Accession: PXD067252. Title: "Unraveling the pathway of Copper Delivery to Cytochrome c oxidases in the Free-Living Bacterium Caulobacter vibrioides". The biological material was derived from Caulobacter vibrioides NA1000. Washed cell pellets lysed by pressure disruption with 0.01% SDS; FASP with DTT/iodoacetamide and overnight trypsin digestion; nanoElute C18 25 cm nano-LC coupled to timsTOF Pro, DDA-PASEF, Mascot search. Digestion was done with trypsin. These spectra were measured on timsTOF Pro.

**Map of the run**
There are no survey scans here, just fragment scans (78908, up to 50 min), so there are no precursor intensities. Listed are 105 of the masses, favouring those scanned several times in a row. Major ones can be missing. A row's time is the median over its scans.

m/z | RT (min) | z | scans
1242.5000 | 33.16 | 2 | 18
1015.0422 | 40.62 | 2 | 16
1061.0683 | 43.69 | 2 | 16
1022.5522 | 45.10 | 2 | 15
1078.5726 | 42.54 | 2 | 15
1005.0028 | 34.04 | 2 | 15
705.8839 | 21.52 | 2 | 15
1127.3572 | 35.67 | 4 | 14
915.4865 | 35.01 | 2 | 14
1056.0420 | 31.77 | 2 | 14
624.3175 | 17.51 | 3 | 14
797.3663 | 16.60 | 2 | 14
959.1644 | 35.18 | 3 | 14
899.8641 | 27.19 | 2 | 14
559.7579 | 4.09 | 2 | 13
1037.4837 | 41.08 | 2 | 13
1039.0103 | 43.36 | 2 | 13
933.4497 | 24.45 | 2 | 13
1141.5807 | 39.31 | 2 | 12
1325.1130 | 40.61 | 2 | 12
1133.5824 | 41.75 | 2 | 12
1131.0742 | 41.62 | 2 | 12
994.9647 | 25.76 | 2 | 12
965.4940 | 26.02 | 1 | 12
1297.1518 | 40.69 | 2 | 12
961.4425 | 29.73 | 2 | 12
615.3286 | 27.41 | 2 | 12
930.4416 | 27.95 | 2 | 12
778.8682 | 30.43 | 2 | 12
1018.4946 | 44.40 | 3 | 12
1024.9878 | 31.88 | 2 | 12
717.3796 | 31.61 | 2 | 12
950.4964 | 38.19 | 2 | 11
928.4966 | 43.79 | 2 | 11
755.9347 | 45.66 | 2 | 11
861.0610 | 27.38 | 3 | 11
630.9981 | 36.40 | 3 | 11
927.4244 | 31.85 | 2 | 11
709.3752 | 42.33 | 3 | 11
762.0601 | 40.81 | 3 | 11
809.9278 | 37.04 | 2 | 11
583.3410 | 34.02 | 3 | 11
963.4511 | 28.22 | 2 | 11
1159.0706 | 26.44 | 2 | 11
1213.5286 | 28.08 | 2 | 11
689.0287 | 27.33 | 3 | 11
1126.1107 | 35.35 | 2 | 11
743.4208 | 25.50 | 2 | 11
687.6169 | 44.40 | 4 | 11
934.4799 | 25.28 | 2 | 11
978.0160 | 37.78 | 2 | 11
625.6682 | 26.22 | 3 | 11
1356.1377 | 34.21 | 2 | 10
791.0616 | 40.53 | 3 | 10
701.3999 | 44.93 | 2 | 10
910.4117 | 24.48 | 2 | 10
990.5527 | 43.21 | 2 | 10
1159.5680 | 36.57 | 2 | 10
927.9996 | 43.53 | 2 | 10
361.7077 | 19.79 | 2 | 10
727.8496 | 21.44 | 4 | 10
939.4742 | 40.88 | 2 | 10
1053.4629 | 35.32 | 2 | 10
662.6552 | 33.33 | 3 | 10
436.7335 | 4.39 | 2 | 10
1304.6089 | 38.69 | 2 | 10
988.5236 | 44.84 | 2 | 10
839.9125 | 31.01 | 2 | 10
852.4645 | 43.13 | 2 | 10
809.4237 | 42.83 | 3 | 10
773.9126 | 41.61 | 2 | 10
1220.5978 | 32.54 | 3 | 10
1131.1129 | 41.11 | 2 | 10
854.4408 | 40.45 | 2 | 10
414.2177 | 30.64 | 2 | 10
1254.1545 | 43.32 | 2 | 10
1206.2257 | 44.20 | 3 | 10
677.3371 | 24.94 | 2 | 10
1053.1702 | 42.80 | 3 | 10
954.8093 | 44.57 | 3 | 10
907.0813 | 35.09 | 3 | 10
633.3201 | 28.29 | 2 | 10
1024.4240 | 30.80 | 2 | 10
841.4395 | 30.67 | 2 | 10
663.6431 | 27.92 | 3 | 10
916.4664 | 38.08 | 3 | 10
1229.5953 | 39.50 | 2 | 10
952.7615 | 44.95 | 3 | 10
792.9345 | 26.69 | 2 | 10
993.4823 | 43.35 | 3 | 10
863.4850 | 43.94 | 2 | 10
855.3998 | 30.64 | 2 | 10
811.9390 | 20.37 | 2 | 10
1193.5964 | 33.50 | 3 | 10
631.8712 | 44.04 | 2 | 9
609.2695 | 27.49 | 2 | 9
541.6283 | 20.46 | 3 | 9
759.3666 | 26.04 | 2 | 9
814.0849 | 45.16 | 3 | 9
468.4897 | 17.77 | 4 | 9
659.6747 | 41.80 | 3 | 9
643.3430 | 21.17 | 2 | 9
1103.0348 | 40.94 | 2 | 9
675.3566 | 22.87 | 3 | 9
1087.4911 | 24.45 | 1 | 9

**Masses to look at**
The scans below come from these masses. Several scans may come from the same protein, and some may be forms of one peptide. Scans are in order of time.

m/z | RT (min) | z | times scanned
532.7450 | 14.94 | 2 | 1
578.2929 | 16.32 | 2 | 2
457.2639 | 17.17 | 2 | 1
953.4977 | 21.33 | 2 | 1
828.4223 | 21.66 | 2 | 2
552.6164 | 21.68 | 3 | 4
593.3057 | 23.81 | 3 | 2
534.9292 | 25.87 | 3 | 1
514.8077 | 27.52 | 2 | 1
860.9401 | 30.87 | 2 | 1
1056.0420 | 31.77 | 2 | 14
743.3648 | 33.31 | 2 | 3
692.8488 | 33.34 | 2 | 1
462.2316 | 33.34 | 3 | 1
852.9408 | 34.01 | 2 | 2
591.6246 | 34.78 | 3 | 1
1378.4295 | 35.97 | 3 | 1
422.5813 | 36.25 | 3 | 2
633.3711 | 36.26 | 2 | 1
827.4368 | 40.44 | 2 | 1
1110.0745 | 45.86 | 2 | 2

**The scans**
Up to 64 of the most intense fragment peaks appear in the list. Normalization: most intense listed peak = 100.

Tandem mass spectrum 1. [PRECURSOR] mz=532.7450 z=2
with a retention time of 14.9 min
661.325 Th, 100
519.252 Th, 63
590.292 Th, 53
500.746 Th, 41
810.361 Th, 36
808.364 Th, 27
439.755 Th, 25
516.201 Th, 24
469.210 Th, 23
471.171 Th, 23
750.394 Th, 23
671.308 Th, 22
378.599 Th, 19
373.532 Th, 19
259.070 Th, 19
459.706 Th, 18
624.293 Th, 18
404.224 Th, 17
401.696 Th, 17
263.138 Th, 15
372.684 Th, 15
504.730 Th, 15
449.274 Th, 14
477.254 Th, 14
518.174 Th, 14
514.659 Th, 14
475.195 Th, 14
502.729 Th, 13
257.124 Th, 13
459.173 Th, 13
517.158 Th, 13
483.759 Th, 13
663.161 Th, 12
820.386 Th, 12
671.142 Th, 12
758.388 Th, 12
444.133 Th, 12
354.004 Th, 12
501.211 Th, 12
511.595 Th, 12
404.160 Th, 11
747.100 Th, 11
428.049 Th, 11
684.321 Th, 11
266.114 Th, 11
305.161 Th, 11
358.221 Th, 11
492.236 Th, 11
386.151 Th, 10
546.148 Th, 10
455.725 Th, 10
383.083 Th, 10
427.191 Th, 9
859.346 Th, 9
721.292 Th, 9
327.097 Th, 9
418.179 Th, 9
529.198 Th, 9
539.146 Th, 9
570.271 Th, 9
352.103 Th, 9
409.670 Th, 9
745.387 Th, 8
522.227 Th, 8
Fragment ions:
  257.124 b3
  386.151 b4-18
  404.160 b4
  404.224 y4
  459.706 y9-18^2+
  475.195 b5
  500.746 prec-64^2+
  519.252 y5
  590.292 y6
  661.325 y7
  808.364 y8
Sequence: GAQM(ox)AADAASR
Certainty: 0.99
Also possible: nothing close
From: Transcriptional regulatory protein FlbD (flbD, P17899)

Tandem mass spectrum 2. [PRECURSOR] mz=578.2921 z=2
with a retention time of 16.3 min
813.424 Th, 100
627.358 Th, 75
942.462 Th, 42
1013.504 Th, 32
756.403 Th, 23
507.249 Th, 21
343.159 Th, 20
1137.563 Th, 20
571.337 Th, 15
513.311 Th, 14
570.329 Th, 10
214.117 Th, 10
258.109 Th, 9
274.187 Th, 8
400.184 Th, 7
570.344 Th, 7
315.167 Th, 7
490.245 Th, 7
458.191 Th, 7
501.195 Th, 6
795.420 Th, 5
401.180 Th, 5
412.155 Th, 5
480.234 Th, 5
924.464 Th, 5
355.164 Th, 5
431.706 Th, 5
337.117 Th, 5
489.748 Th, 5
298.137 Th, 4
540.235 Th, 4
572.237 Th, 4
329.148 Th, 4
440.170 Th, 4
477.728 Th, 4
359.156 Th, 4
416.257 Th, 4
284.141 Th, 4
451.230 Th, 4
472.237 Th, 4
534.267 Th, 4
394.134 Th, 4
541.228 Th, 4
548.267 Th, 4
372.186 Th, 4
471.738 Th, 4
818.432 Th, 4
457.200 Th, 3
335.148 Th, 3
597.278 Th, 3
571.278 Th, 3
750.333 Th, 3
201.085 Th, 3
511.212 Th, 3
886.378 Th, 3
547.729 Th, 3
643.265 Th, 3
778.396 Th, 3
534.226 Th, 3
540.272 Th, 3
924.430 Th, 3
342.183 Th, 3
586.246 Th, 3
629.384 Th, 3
Fragment ions:
  201.085 AE internal
  214.117 b3
  258.109 AEG internal
  274.187 y2
  315.167 a4
  343.159 b4
  372.186 a5
  400.184 b5
  416.257 y4
  471.738 y10^2+
  472.237 y10^2+ 13C
  507.249 y11^2+
  511.212 b6-18
  513.311 y5
  534.267 y12-17^2+
  570.329 y6
  586.246 b7
  627.358 y7
  643.265 b8
  756.403 y8
  795.420 y9-18
  813.424 y9
  924.464 y10-18
  942.462 y10
  1013.504 y11
Sequence: AAAEGEGGPAAVR
Certainty: 0.99
Also possible: nothing close
From: DNA-directed DNA polymerase (CCNA_03867, A0A0H3CCP5)

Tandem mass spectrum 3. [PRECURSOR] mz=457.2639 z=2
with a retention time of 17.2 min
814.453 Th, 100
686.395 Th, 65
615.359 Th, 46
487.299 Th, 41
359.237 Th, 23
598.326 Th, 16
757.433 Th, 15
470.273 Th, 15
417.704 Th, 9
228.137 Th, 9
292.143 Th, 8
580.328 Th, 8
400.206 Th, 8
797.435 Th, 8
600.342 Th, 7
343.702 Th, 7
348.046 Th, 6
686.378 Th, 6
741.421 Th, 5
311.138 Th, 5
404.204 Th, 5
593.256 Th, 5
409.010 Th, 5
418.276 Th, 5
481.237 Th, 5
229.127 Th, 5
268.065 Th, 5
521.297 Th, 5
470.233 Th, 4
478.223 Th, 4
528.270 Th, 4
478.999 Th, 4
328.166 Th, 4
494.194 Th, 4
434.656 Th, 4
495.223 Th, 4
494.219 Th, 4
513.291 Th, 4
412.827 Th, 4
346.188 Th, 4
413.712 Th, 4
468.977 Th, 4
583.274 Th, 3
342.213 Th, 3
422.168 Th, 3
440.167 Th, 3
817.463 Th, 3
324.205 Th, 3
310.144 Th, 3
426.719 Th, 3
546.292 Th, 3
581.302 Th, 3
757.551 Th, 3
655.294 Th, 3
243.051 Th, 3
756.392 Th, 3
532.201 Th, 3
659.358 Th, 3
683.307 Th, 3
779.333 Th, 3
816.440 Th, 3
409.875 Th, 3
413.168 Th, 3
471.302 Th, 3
Fragment ions:
  228.137 b3
  342.213 y3-17
  343.702 y6^2+
  359.237 y3
  470.273 y4-17
  487.299 y4
  598.326 y5-17
  615.359 y5
  686.395 y6
  757.433 y7
  797.435 y8-17
  814.453 y8
Sequence: VGAAQQALR
Certainty: 0.99
Also possible: nothing close
From: DNA-directed DNA polymerase (CCNA_03867, A0A0H3CCP5)

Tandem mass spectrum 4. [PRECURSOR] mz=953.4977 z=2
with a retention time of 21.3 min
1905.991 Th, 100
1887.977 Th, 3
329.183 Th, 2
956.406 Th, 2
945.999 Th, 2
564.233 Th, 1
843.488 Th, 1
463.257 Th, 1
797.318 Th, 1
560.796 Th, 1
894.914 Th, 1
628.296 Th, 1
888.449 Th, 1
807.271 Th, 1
Fragment ions: nothing assigned
Sequence: unknown

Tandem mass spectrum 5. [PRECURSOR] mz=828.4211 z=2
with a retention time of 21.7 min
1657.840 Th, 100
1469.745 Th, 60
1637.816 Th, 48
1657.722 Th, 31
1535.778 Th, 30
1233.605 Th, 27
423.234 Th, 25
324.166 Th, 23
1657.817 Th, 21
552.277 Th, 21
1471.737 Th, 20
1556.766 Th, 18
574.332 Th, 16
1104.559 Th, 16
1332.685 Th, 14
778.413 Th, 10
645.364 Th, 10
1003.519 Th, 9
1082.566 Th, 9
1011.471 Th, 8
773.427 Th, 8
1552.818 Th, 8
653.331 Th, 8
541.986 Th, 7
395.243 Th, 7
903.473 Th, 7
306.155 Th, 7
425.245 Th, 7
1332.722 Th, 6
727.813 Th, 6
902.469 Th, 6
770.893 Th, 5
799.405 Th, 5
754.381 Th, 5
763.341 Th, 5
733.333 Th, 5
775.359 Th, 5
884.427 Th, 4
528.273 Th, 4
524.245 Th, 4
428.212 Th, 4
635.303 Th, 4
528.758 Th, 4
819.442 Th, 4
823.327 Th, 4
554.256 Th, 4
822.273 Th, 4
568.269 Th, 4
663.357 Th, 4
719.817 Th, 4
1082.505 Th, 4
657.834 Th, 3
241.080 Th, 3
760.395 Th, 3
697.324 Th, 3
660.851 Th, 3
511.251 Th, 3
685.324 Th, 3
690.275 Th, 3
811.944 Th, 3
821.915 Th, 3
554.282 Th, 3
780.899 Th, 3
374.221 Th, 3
Fragment ions:
  306.155 b3-18
  324.166 b3
  395.243 a4
  423.234 b4
  552.277 b5
  574.332 y5
  645.364 y6
  653.331 b6
  657.834 y12-18^2+
  754.381 b7
  773.427 y7
  902.469 y8
  1003.519 y9
  1011.471 b9
  1082.505 b10
  1104.559 y10
  1233.605 y11
  1332.685 y12
  1469.745 y13
  1556.766 y14
Sequence: VSHVETTEQATNALR
Certainty: 0.99
Also possible: nothing close
From: Transcriptional regulatory protein FlbD (flbD, P17899)

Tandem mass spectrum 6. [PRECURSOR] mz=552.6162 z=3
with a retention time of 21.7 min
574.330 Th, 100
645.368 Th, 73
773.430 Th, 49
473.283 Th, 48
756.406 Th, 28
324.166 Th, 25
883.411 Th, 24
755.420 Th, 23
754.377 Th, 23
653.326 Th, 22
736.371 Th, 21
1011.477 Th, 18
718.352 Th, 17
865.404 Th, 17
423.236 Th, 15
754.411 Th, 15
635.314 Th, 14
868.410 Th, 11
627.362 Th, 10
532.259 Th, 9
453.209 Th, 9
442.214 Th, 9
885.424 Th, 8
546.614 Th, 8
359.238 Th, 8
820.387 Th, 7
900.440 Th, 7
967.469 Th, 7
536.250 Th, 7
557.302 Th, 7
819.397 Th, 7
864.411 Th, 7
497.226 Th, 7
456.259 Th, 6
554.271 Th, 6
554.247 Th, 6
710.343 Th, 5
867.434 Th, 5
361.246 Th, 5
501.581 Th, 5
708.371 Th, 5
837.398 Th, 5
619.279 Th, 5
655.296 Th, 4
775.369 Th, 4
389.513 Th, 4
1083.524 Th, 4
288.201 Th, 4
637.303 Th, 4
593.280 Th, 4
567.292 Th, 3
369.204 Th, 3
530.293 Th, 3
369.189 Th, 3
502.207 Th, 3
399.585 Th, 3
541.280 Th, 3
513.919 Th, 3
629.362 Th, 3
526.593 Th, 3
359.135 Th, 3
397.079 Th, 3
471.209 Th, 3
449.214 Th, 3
The same neutral mass as scan 5, at another charge and at about the same time. The peaks in common include scan 5's b3, b4, b6, b7, b9, y5, y6 and y7.
Fragment ions:
  288.201 y2
  324.166 b3
  359.238 y3
  423.236 b4
  442.214 b8^2+
  453.209 SHVE internal
  456.259 y4-17
  473.283 y4
  497.226 b9-18^2+
  546.614 prec-18^3+
  557.302 y5-17
  574.330 y5
  627.362 y6-18
  635.314 b6-18
  645.368 y6
  653.326 b6
  736.371 b7-18
  754.377 b7
  755.420 y7-18
  756.406 y7-17
  773.430 y7
  865.404 b8-18
  883.411 b8
  1011.477 b9
Sequence: VSHVETTEQATNALR
Certainty: 0.99
Also possible: nothing close
From: Transcriptional regulatory protein FlbD (flbD, P17899)

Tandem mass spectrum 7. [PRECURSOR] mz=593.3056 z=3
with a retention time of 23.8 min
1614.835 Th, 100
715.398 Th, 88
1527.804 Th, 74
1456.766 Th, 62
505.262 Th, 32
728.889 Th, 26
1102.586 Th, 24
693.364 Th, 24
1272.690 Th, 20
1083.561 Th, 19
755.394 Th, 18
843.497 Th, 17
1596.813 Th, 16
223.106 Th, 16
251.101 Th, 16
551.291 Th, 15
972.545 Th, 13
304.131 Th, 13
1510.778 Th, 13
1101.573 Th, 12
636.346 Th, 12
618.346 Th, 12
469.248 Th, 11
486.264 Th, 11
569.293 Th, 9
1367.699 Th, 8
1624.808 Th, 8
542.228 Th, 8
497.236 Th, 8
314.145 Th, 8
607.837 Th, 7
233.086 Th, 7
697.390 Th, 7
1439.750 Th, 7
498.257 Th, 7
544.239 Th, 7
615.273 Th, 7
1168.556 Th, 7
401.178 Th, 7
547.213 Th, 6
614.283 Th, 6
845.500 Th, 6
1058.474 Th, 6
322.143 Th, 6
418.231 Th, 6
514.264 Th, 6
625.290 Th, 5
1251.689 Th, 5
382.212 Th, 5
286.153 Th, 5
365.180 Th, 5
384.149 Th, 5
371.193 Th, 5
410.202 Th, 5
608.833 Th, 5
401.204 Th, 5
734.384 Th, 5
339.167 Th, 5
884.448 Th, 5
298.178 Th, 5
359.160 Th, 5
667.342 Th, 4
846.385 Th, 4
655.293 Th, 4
Fragment ions:
  223.106 a2
  251.101 b2
  298.178 PIS internal
  304.131 b3-18
  314.145 AANG internal
  322.143 b3
  401.204 y4-17
  418.231 y4
  498.257 PISAE internal
  505.262 y5
  547.213 b6-17
  551.291 y10^2+
  569.293 PISAEA internal
  607.837 y11^2+
  618.346 y6
  636.346 y12^2+
  693.364 y13^2+
  697.390 y7-18
  715.398 y7
  728.889 y14^2+
  755.394 y15-18^2+
  843.497 y8
  972.545 y9
  1083.561 y10-18
  1101.573 y10
  1367.699 y13-18
  1439.750 y14-17
  1456.766 y14
  1510.778 y15-17
  1527.804 y15
  1596.813 y16-18
  1614.835 y16
Sequence: YSAANGIEEKPISAEAK
Certainty: 0.99
Also possible: nothing close
From: Transcriptional regulatory protein FlbD (flbD, P17899)

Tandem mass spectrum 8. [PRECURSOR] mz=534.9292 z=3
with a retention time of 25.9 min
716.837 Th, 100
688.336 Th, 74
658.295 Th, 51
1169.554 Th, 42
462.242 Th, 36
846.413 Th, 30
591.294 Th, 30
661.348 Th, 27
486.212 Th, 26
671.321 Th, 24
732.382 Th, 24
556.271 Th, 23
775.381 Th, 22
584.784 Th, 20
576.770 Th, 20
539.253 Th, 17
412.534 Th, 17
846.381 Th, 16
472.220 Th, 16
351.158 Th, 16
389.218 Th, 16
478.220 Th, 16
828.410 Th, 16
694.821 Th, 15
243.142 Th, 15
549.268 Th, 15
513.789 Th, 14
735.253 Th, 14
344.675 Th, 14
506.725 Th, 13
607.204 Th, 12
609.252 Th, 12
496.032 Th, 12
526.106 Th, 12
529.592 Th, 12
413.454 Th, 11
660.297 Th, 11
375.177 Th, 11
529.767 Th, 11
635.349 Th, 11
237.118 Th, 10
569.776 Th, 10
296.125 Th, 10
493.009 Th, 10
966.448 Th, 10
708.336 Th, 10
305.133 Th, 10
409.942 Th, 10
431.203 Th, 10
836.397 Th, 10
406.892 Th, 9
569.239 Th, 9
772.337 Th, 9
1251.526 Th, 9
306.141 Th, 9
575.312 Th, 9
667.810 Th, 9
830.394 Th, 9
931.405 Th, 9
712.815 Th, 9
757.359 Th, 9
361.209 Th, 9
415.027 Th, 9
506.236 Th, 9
Fragment ions:
  344.675 y5^2+
  462.242 y3
  486.212 YGHQ internal
  556.271 y9^2+
  584.784 y10^2+
  591.294 y4
  671.321 y5-17
  688.336 y5
  716.837 y12^2+
  757.359 b7
  775.381 y6
  828.410 b8
  846.413 y7
Sequence: GLTYGHQASPETWR
Certainty: 0.99
Also possible: nothing close
From: LysR-family transcriptional regulator (CCNA_01541, A0A0H3C8B0)

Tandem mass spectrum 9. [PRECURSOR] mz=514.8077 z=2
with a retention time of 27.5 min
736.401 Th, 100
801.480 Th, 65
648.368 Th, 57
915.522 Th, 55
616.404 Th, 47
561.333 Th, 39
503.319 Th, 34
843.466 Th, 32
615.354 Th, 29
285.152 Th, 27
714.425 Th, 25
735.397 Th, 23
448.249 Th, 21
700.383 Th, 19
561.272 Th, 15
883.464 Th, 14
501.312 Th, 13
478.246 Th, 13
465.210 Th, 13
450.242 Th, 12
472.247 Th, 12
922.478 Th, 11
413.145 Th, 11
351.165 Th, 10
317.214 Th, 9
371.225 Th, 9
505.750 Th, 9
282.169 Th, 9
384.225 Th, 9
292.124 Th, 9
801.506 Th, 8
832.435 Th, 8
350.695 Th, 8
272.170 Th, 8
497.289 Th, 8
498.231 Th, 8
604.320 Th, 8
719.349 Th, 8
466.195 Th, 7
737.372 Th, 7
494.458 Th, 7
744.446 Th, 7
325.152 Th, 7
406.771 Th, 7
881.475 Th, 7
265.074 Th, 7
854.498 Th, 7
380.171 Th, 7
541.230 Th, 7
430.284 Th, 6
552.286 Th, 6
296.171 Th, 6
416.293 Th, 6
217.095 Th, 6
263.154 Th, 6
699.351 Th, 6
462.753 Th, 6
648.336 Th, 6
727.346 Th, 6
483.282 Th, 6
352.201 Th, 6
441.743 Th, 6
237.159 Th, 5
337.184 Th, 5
Fragment ions:
  285.152 b3
  317.214 y3
  371.225 LSVA internal
  416.293 y4
  503.319 y5
  616.404 y6
  801.480 y8
  915.522 y9
Sequence: LNGQLSVAVK
Certainty: 0.99
Also possible: nothing close
From: Transcriptional regulatory protein FlbD (flbD, P17899)
Further peaks fit a co-eluting peptide: SGFSSISVSR (2+, m/z 513.76): y4 448.249, b5 466.195, y5 561.333, y6 648.368, y7 735.397

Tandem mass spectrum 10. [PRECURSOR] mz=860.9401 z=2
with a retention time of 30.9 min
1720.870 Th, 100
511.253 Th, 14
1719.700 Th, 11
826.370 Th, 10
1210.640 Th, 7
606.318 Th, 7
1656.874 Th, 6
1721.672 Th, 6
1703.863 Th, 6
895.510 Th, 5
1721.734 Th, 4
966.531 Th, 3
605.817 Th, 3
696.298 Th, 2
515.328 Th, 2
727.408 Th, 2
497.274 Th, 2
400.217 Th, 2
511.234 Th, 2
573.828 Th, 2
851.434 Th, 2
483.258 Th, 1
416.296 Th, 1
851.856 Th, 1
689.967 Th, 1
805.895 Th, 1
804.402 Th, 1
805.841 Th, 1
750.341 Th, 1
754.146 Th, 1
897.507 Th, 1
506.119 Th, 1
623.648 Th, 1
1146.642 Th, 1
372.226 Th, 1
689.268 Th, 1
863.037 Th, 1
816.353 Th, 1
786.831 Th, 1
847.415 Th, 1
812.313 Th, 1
Fragment ions:
  483.258 a5
  511.253 b5
  515.328 y5
  605.817 y12^2+
  727.408 y7
  804.402 y16^2+
  826.370 b8
  895.510 y9
  966.531 y10
  1210.640 y12
  1720.870 prec
Sequence: LPDGQPM(ox)APAPDVAVAR
Certainty: 0.90
Also possible: nothing close
From: Transcriptional regulatory protein FlbD (flbD, P17899)

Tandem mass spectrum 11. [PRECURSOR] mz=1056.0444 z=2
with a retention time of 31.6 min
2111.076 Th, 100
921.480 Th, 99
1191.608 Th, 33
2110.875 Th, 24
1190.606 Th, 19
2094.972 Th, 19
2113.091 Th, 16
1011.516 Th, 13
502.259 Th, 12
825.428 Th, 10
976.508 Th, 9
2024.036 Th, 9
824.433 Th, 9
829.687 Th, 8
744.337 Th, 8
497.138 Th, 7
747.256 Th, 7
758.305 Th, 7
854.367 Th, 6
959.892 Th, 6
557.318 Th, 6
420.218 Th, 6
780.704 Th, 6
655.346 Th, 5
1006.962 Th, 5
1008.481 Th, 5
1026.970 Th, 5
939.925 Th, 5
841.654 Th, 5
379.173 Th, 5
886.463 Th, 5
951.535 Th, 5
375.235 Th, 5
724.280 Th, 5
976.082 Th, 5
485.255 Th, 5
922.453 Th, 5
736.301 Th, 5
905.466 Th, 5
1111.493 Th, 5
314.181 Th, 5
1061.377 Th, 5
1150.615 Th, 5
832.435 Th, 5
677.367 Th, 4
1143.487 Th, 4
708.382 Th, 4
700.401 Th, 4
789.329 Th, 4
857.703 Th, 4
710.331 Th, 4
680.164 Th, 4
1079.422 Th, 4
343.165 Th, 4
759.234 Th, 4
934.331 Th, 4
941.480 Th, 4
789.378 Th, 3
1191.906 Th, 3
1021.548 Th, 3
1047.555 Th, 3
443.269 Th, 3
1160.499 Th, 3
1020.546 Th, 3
Fragment ions:
  502.259 y7
  789.378 b7-18
  824.433 y10
  921.480 y11
  1011.516 b21^2+
  1020.546 y12
  1021.548 y12 13C
  1190.606 b11
  2111.076 prec
Sequence: LKEYSDAGVQVPPPQGGVGAAA
Certainty: 0.60
Also possible: nothing close
From: Transcriptional regulatory protein FlbD (flbD, P17899), if the peptide is right

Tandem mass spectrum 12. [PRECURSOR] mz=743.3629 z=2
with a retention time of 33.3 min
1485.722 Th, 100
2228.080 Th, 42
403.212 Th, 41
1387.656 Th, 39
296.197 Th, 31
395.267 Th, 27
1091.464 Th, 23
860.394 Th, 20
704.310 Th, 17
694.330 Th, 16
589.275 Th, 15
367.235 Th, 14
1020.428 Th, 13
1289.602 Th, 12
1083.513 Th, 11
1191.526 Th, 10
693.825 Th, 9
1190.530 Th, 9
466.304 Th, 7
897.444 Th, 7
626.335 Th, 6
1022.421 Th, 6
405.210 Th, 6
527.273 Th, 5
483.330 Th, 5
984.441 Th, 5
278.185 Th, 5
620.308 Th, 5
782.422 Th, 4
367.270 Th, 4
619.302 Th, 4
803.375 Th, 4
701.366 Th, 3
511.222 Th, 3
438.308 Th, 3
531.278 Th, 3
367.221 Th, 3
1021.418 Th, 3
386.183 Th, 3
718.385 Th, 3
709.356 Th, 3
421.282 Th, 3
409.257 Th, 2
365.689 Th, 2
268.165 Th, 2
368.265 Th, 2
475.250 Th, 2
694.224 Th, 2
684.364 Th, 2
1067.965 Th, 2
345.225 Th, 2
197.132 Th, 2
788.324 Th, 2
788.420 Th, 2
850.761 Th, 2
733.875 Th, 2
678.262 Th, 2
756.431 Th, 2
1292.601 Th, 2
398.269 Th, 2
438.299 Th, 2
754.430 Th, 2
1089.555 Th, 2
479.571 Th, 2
Fragment ions:
  197.132 b2
  278.185 b3-18
  296.197 b3
  367.235 PVVA internal
  367.270 a4
  386.183 y3-17
  395.267 b4
  403.212 y3
  438.308 a5
  466.304 b5
  589.275 y5
  626.335 b6
  693.825 y13^2+
  704.310 y6
  754.430 a8
  782.422 b8
  803.375 y7
  860.394 y8
  897.444 b9
  1020.428 y9
  1083.513 b11
  1091.464 y10
  1190.530 y11
  1191.526 y11 13C
  1289.602 y12
  1485.722 prec
Sequence: VPVVAC(cam)GVDADPMR
Certainty: 0.99
Also possible: nothing close
From: Transcriptional regulatory protein FlbD (flbD, P17899)

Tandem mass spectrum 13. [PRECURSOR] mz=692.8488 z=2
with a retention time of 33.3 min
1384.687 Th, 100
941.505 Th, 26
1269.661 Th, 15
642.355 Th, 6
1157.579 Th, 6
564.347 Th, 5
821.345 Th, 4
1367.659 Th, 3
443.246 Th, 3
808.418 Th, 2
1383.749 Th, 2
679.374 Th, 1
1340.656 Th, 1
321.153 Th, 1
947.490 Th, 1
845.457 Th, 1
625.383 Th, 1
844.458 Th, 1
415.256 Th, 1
Fragment ions:
  321.153 y2-17
  564.347 y4
  679.374 y5
  808.418 y6
  821.345 b7
  947.490 y7-17
  1269.661 y10
  1384.687 prec
Sequence: DGTFREDLLYR
Certainty: 0.90
Also possible: nothing close
From: Transcriptional regulatory protein FlbD (flbD, P17899)
Further peaks fit a co-eluting peptide: LLSEPTTPADLAR (2+, m/z 692.38): b4 443.246, y6 642.355, y9 941.505, y11 1157.579

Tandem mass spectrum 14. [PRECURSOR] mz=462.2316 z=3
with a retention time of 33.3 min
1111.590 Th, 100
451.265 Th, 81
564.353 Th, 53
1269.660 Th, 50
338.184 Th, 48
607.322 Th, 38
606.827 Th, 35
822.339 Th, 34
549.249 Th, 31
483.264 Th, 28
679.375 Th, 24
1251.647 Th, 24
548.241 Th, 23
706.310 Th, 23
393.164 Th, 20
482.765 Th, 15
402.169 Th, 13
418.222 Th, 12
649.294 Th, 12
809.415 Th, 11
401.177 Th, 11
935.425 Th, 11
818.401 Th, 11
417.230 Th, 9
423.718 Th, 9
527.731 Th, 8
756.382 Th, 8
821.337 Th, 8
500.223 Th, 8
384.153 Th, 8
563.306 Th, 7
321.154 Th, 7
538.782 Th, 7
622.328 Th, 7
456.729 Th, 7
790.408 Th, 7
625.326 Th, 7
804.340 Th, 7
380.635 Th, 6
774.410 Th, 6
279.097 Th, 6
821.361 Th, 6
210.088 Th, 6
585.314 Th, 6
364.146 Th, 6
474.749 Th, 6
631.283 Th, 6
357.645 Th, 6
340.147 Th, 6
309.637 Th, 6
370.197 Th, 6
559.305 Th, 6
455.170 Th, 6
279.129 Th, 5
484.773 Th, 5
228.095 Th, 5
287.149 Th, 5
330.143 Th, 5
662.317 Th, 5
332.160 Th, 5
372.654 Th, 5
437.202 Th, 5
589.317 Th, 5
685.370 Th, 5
Same neutral mass as scan 13, in a different charge state and at about the same time. Shared peaks include scan 13's b7, y4, y5 and y10.
Fragment ions:
  321.154 y2-17
  338.184 y2
  401.177 RED internal
  402.169 b7-18^2+
  451.265 y3
  482.765 y7^2+
  564.353 y4
  606.827 y9^2+
  679.375 y5
  706.310 b6
  790.408 y6-18
  821.337 b7
  1111.590 y8
  1251.647 y10-18
  1269.660 y10
Sequence: DGTFREDLLYR
Certainty: 0.99
Also possible: nothing close
From: Transcriptional regulatory protein FlbD (flbD, P17899)

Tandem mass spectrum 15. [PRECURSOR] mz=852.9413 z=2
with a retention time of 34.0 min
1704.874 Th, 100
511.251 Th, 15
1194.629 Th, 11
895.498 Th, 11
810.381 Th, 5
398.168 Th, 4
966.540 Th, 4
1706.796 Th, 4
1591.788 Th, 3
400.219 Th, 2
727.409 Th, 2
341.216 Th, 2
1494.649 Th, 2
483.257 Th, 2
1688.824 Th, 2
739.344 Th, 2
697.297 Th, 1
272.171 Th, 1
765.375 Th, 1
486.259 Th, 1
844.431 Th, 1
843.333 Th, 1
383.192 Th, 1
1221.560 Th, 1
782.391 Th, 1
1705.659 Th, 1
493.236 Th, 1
Against scan 10, this peptide measures about 16.00 Da lighter. Recurring here: scan 10's b5, y7, y9 and y10. Shifted by that mass: scan 10's b8 to 810.381, y12 to 1194.629.
Fragment ions:
  341.216 VAVA internal
  383.192 b4
  398.168 PDGQ internal
  483.257 a5
  493.236 b5-18
  511.251 b5
  727.409 y7
  739.344 b7
  782.391 a8
  810.381 b8
  844.431 prec-17^2+
  895.498 y9
  966.540 y10
  1194.629 y12
  1591.788 y16
  1704.874 prec
Sequence: LPDGQPMAPAPDVAVAR
Certainty: 0.90
Also possible: nothing close
From: Transcriptional regulatory protein FlbD (flbD, P17899)
Further peaks fit a co-eluting peptide: LVESGPTEEMFTNPR (2+, m/z 853.90): y2 272.171, b5 486.259, y6 765.375, y10 1221.560, y13 1494.649

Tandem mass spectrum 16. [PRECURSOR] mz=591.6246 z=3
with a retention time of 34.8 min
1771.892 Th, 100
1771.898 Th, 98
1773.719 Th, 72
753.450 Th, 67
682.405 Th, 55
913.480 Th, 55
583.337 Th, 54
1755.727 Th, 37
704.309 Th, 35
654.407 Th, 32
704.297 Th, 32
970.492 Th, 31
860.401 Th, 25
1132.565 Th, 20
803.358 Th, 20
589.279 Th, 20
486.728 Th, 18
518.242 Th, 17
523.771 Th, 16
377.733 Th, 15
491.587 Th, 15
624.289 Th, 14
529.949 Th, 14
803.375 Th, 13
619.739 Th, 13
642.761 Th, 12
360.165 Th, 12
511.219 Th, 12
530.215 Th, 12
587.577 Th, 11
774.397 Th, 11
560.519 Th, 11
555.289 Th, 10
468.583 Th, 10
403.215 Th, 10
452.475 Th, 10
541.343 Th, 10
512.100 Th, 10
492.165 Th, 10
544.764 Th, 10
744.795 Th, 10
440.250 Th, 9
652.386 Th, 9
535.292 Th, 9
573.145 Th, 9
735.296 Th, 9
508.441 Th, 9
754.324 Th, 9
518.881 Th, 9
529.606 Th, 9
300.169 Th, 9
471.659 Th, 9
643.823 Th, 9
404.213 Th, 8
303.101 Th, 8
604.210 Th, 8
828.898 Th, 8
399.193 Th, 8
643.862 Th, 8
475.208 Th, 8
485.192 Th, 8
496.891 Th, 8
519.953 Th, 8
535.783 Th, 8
Against scan 12, this peptide measures about 287.14 Da heavier. Recurring here: that scan's y3, y5, y6, y7 and y8. Shifted by that mass: that scan's b3 to 583.337 (b5 here), b4 to 682.405 (b6 here), b5 to 753.450 (b7 here), b6 to 913.480 (b8 here).
Fragment ions:
  403.215 y3
  518.242 y4
  535.292 b10^2+
  583.337 b5
  589.279 y5
  682.405 b6
  704.309 y6
  753.450 b7
  803.375 y7
  860.401 y8
  913.480 b8
  970.492 b9
Sequence: MRVPVVAC(cam)GVDADPMR
Certainty: 0.99
Also possible: nothing close
From: Transcriptional regulatory protein FlbD (flbD, P17899)

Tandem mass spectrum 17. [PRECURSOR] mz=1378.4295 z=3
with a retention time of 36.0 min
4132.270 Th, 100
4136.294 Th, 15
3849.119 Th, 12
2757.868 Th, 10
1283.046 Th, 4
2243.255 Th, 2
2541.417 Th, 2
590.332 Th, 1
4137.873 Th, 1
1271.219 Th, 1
Fragment ions: nothing assigned
Sequence: none found

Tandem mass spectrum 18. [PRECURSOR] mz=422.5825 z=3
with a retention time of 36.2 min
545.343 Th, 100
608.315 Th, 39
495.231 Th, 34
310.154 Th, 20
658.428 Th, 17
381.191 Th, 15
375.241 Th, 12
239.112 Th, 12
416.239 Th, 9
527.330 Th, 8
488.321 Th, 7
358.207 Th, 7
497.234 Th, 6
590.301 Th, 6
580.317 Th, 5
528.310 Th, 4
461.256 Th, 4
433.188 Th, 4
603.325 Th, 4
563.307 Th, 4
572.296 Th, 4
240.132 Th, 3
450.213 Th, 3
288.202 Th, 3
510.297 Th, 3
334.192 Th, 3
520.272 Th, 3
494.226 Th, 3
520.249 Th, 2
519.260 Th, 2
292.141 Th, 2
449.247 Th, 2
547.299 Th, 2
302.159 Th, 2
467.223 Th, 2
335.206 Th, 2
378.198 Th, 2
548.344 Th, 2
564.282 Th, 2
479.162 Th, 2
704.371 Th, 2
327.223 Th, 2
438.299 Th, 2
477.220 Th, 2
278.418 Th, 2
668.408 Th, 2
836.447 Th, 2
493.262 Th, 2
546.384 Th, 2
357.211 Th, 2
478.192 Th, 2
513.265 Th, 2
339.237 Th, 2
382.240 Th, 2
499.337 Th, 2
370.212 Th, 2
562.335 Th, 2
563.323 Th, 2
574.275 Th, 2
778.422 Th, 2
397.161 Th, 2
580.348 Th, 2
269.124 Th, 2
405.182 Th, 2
Fragment ions:
  239.112 b2
  288.202 y2
  292.141 b3-18
  310.154 b3
  358.207 y3-17
  370.212 AANI internal
  375.241 y3
  381.191 b4
  477.220 b5-18
  488.321 y4
  495.231 b5
  527.330 y5-18
  528.310 y5-17
  545.343 y5
  590.301 b6-18
  608.315 b6
  658.428 y6
  704.371 b7-17
  778.422 b8
Sequence: THAANILGISIR
Certainty: 0.99
Also possible: nothing close
From: Transcriptional regulatory protein FlbD (flbD, P17899)

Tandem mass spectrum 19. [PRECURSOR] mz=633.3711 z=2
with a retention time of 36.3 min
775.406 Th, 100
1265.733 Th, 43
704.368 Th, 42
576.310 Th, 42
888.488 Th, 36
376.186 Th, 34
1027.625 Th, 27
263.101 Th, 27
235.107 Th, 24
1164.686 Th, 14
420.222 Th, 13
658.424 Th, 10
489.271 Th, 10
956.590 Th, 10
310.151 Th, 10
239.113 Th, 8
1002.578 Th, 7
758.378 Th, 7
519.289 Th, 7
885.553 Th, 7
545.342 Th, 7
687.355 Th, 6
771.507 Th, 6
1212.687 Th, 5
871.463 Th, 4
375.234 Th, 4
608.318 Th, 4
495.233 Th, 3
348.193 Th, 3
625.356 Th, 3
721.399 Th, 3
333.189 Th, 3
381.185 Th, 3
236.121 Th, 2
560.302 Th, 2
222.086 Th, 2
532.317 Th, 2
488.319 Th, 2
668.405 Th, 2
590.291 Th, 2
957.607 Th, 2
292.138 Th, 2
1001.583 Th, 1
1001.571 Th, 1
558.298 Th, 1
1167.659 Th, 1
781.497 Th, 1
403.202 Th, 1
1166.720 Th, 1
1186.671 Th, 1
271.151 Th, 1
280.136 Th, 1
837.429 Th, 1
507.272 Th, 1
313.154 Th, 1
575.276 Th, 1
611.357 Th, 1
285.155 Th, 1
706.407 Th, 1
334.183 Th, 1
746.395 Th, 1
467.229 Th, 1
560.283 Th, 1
The same neutral mass as scan 18, at another charge and at about the same time. The peaks in common include that scan's b3, b4, b5, b6, y3, y4, y5 and y6.
Fragment ions:
  239.113 b2
  292.138 b3-18
  310.151 b3
  375.234 y3
  381.185 b4
  488.319 y4
  495.233 b5
  545.342 y5
  608.318 b6
  658.424 y6
  704.368 b7-17
  721.399 b7
  771.507 y7
  885.553 y8
  956.590 y9
  1027.625 y10
  1164.686 y11
  1265.733 prec
Sequence: THAANILGISIR
Certainty: 0.99
Also possible: nothing close
From: Transcriptional regulatory protein FlbD (flbD, P17899)
Further peaks fit a co-eluting peptide: DFLIAQGVSSAR (2+, m/z 632.34): b2 263.101, y3 333.189, b3 376.186, y4 420.222, b4 489.271, y5 519.289, y6 576.310, y8 775.406, y9 888.488, y10 1001.571

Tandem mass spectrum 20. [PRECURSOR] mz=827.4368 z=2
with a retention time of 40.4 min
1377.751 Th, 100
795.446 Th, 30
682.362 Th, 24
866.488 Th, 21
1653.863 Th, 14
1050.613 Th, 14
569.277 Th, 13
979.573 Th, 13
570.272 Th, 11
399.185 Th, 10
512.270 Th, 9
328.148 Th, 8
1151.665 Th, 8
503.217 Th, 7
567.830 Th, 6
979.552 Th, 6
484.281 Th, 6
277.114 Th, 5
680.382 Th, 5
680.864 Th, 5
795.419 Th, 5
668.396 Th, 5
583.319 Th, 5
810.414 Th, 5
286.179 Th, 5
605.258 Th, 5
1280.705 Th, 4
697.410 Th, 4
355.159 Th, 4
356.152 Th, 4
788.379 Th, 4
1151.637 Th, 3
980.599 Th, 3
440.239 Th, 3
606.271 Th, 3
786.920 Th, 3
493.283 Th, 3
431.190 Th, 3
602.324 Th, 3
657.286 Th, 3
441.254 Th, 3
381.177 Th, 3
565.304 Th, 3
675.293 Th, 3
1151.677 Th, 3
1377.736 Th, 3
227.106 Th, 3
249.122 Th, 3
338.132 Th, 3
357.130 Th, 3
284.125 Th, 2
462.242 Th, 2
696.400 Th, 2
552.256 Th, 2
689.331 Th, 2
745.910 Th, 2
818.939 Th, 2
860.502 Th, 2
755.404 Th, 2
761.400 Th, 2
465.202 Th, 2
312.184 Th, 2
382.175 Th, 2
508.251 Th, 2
Fragment ions:
  249.122 a2
  277.114 b2
  286.179 TAL internal
  312.184 y2
  440.239 y3
  484.281 LIEQ internal
  503.217 b4
  508.251 IEQH internal
  512.270 PETAL internal
  552.256 y4-17
  569.277 y4
  657.286 b6-18
  675.293 b6
  680.382 y12-18^2+
  680.864 y12-17^2+
  682.362 y5
  788.379 b7
  795.446 y6
  866.488 y7
  979.573 y8
  1050.613 y9
  1151.665 y10
  1280.705 y11
  1377.751 y12
  1653.863 prec
Sequence: FEPETALALIEQHR
Certainty: 0.99
Also possible: nothing close
From: Long-chain-fatty-acid--CoA ligase (CCNA_00993, A0A0H3C678)

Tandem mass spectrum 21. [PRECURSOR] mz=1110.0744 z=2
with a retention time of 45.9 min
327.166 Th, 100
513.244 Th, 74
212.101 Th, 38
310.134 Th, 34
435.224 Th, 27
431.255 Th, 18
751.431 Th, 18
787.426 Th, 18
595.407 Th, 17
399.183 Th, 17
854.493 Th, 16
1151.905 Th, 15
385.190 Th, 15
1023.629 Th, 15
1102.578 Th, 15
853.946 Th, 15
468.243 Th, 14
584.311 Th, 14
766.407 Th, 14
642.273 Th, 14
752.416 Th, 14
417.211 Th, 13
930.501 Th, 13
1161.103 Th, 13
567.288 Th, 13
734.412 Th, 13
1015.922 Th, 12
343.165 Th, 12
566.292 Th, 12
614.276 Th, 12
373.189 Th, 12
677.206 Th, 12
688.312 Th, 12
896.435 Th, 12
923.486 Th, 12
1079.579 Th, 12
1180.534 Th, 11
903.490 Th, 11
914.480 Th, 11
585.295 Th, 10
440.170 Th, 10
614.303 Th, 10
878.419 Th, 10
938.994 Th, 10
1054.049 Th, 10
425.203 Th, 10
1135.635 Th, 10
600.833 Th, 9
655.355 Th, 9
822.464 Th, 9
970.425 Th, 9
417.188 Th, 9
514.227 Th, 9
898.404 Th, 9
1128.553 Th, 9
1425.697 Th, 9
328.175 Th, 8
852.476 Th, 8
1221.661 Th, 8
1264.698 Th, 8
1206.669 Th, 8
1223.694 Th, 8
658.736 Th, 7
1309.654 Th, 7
Fragment ions:
  212.101 y2-18
  327.166 y3
  513.244 y4
  566.292 b6-18
  1206.669 b12
  1425.697 y13
Sequence: EALAAQPLDALLQGDVTWPNP
Certainty: 0.90
Also possible: nothing close
From: Ubiquinol-cytochrome C reductase chaperone (CCNA_01429, A0A0H3C9C4)

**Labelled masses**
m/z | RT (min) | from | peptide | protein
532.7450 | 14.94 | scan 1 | GAQM(ox)AADAASR | flbD
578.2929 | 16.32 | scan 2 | AAAEGEGGPAAVR | DNA-directed DNA polymerase (A0A0H3CCP5)
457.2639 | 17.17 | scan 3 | VGAAQQALR | DNA-directed DNA polymerase (A0A0H3CCP5)
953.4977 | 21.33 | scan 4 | unknown | -
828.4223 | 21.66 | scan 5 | VSHVETTEQATNALR | flbD
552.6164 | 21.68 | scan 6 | VSHVETTEQATNALR | flbD
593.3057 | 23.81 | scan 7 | YSAANGIEEKPISAEAK | flbD
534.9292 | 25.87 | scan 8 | GLTYGHQASPETWR | LysR-family transcriptional regulator (A0A0H3C8B0)
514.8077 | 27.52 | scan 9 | LNGQLSVAVK | flbD
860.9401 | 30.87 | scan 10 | LPDGQPM(ox)APAPDVAVAR | flbD
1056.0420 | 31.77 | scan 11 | LKEYSDAGVQVPPPQGGVGAAA (uncertain) | flbD, if the peptide is right
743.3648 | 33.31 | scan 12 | VPVVAC(cam)GVDADPMR | flbD
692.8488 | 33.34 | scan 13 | DGTFREDLLYR | flbD
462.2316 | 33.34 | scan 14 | DGTFREDLLYR | flbD
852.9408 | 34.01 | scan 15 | LPDGQPMAPAPDVAVAR | flbD
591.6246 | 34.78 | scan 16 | MRVPVVAC(cam)GVDADPMR | flbD
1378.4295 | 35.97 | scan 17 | unknown | -
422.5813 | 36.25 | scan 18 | THAANILGISIR | flbD
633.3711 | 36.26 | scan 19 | THAANILGISIR | flbD
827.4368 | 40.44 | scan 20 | FEPETALALIEQHR | Long-chain-fatty-acid--CoA ligase (A0A0H3C678)
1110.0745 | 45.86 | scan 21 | EALAAQPLDALLQGDVTWPNP | Ubiquinol-cytochrome C reductase chaperone (A0A0H3C9C4)

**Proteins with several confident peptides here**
- Scans 1, 5, 6, 7, 9, 10, 12, 13, 14, 15, 16, 18 and 19: 9 peptides of Transcriptional regulatory protein FlbD (flbD, P17899). These scans cover residues 9-18, 27-41, 69-84, 270-280, 309-325, 363-390 and 417-428 of its 455 residues. Scan 11 may belong here too.
- Scans 2 and 3: 2 peptides of DNA-directed DNA polymerase (CCNA_03867, A0A0H3CCP5). These scans cover residues 236-244 and 246-258 of its 350 residues.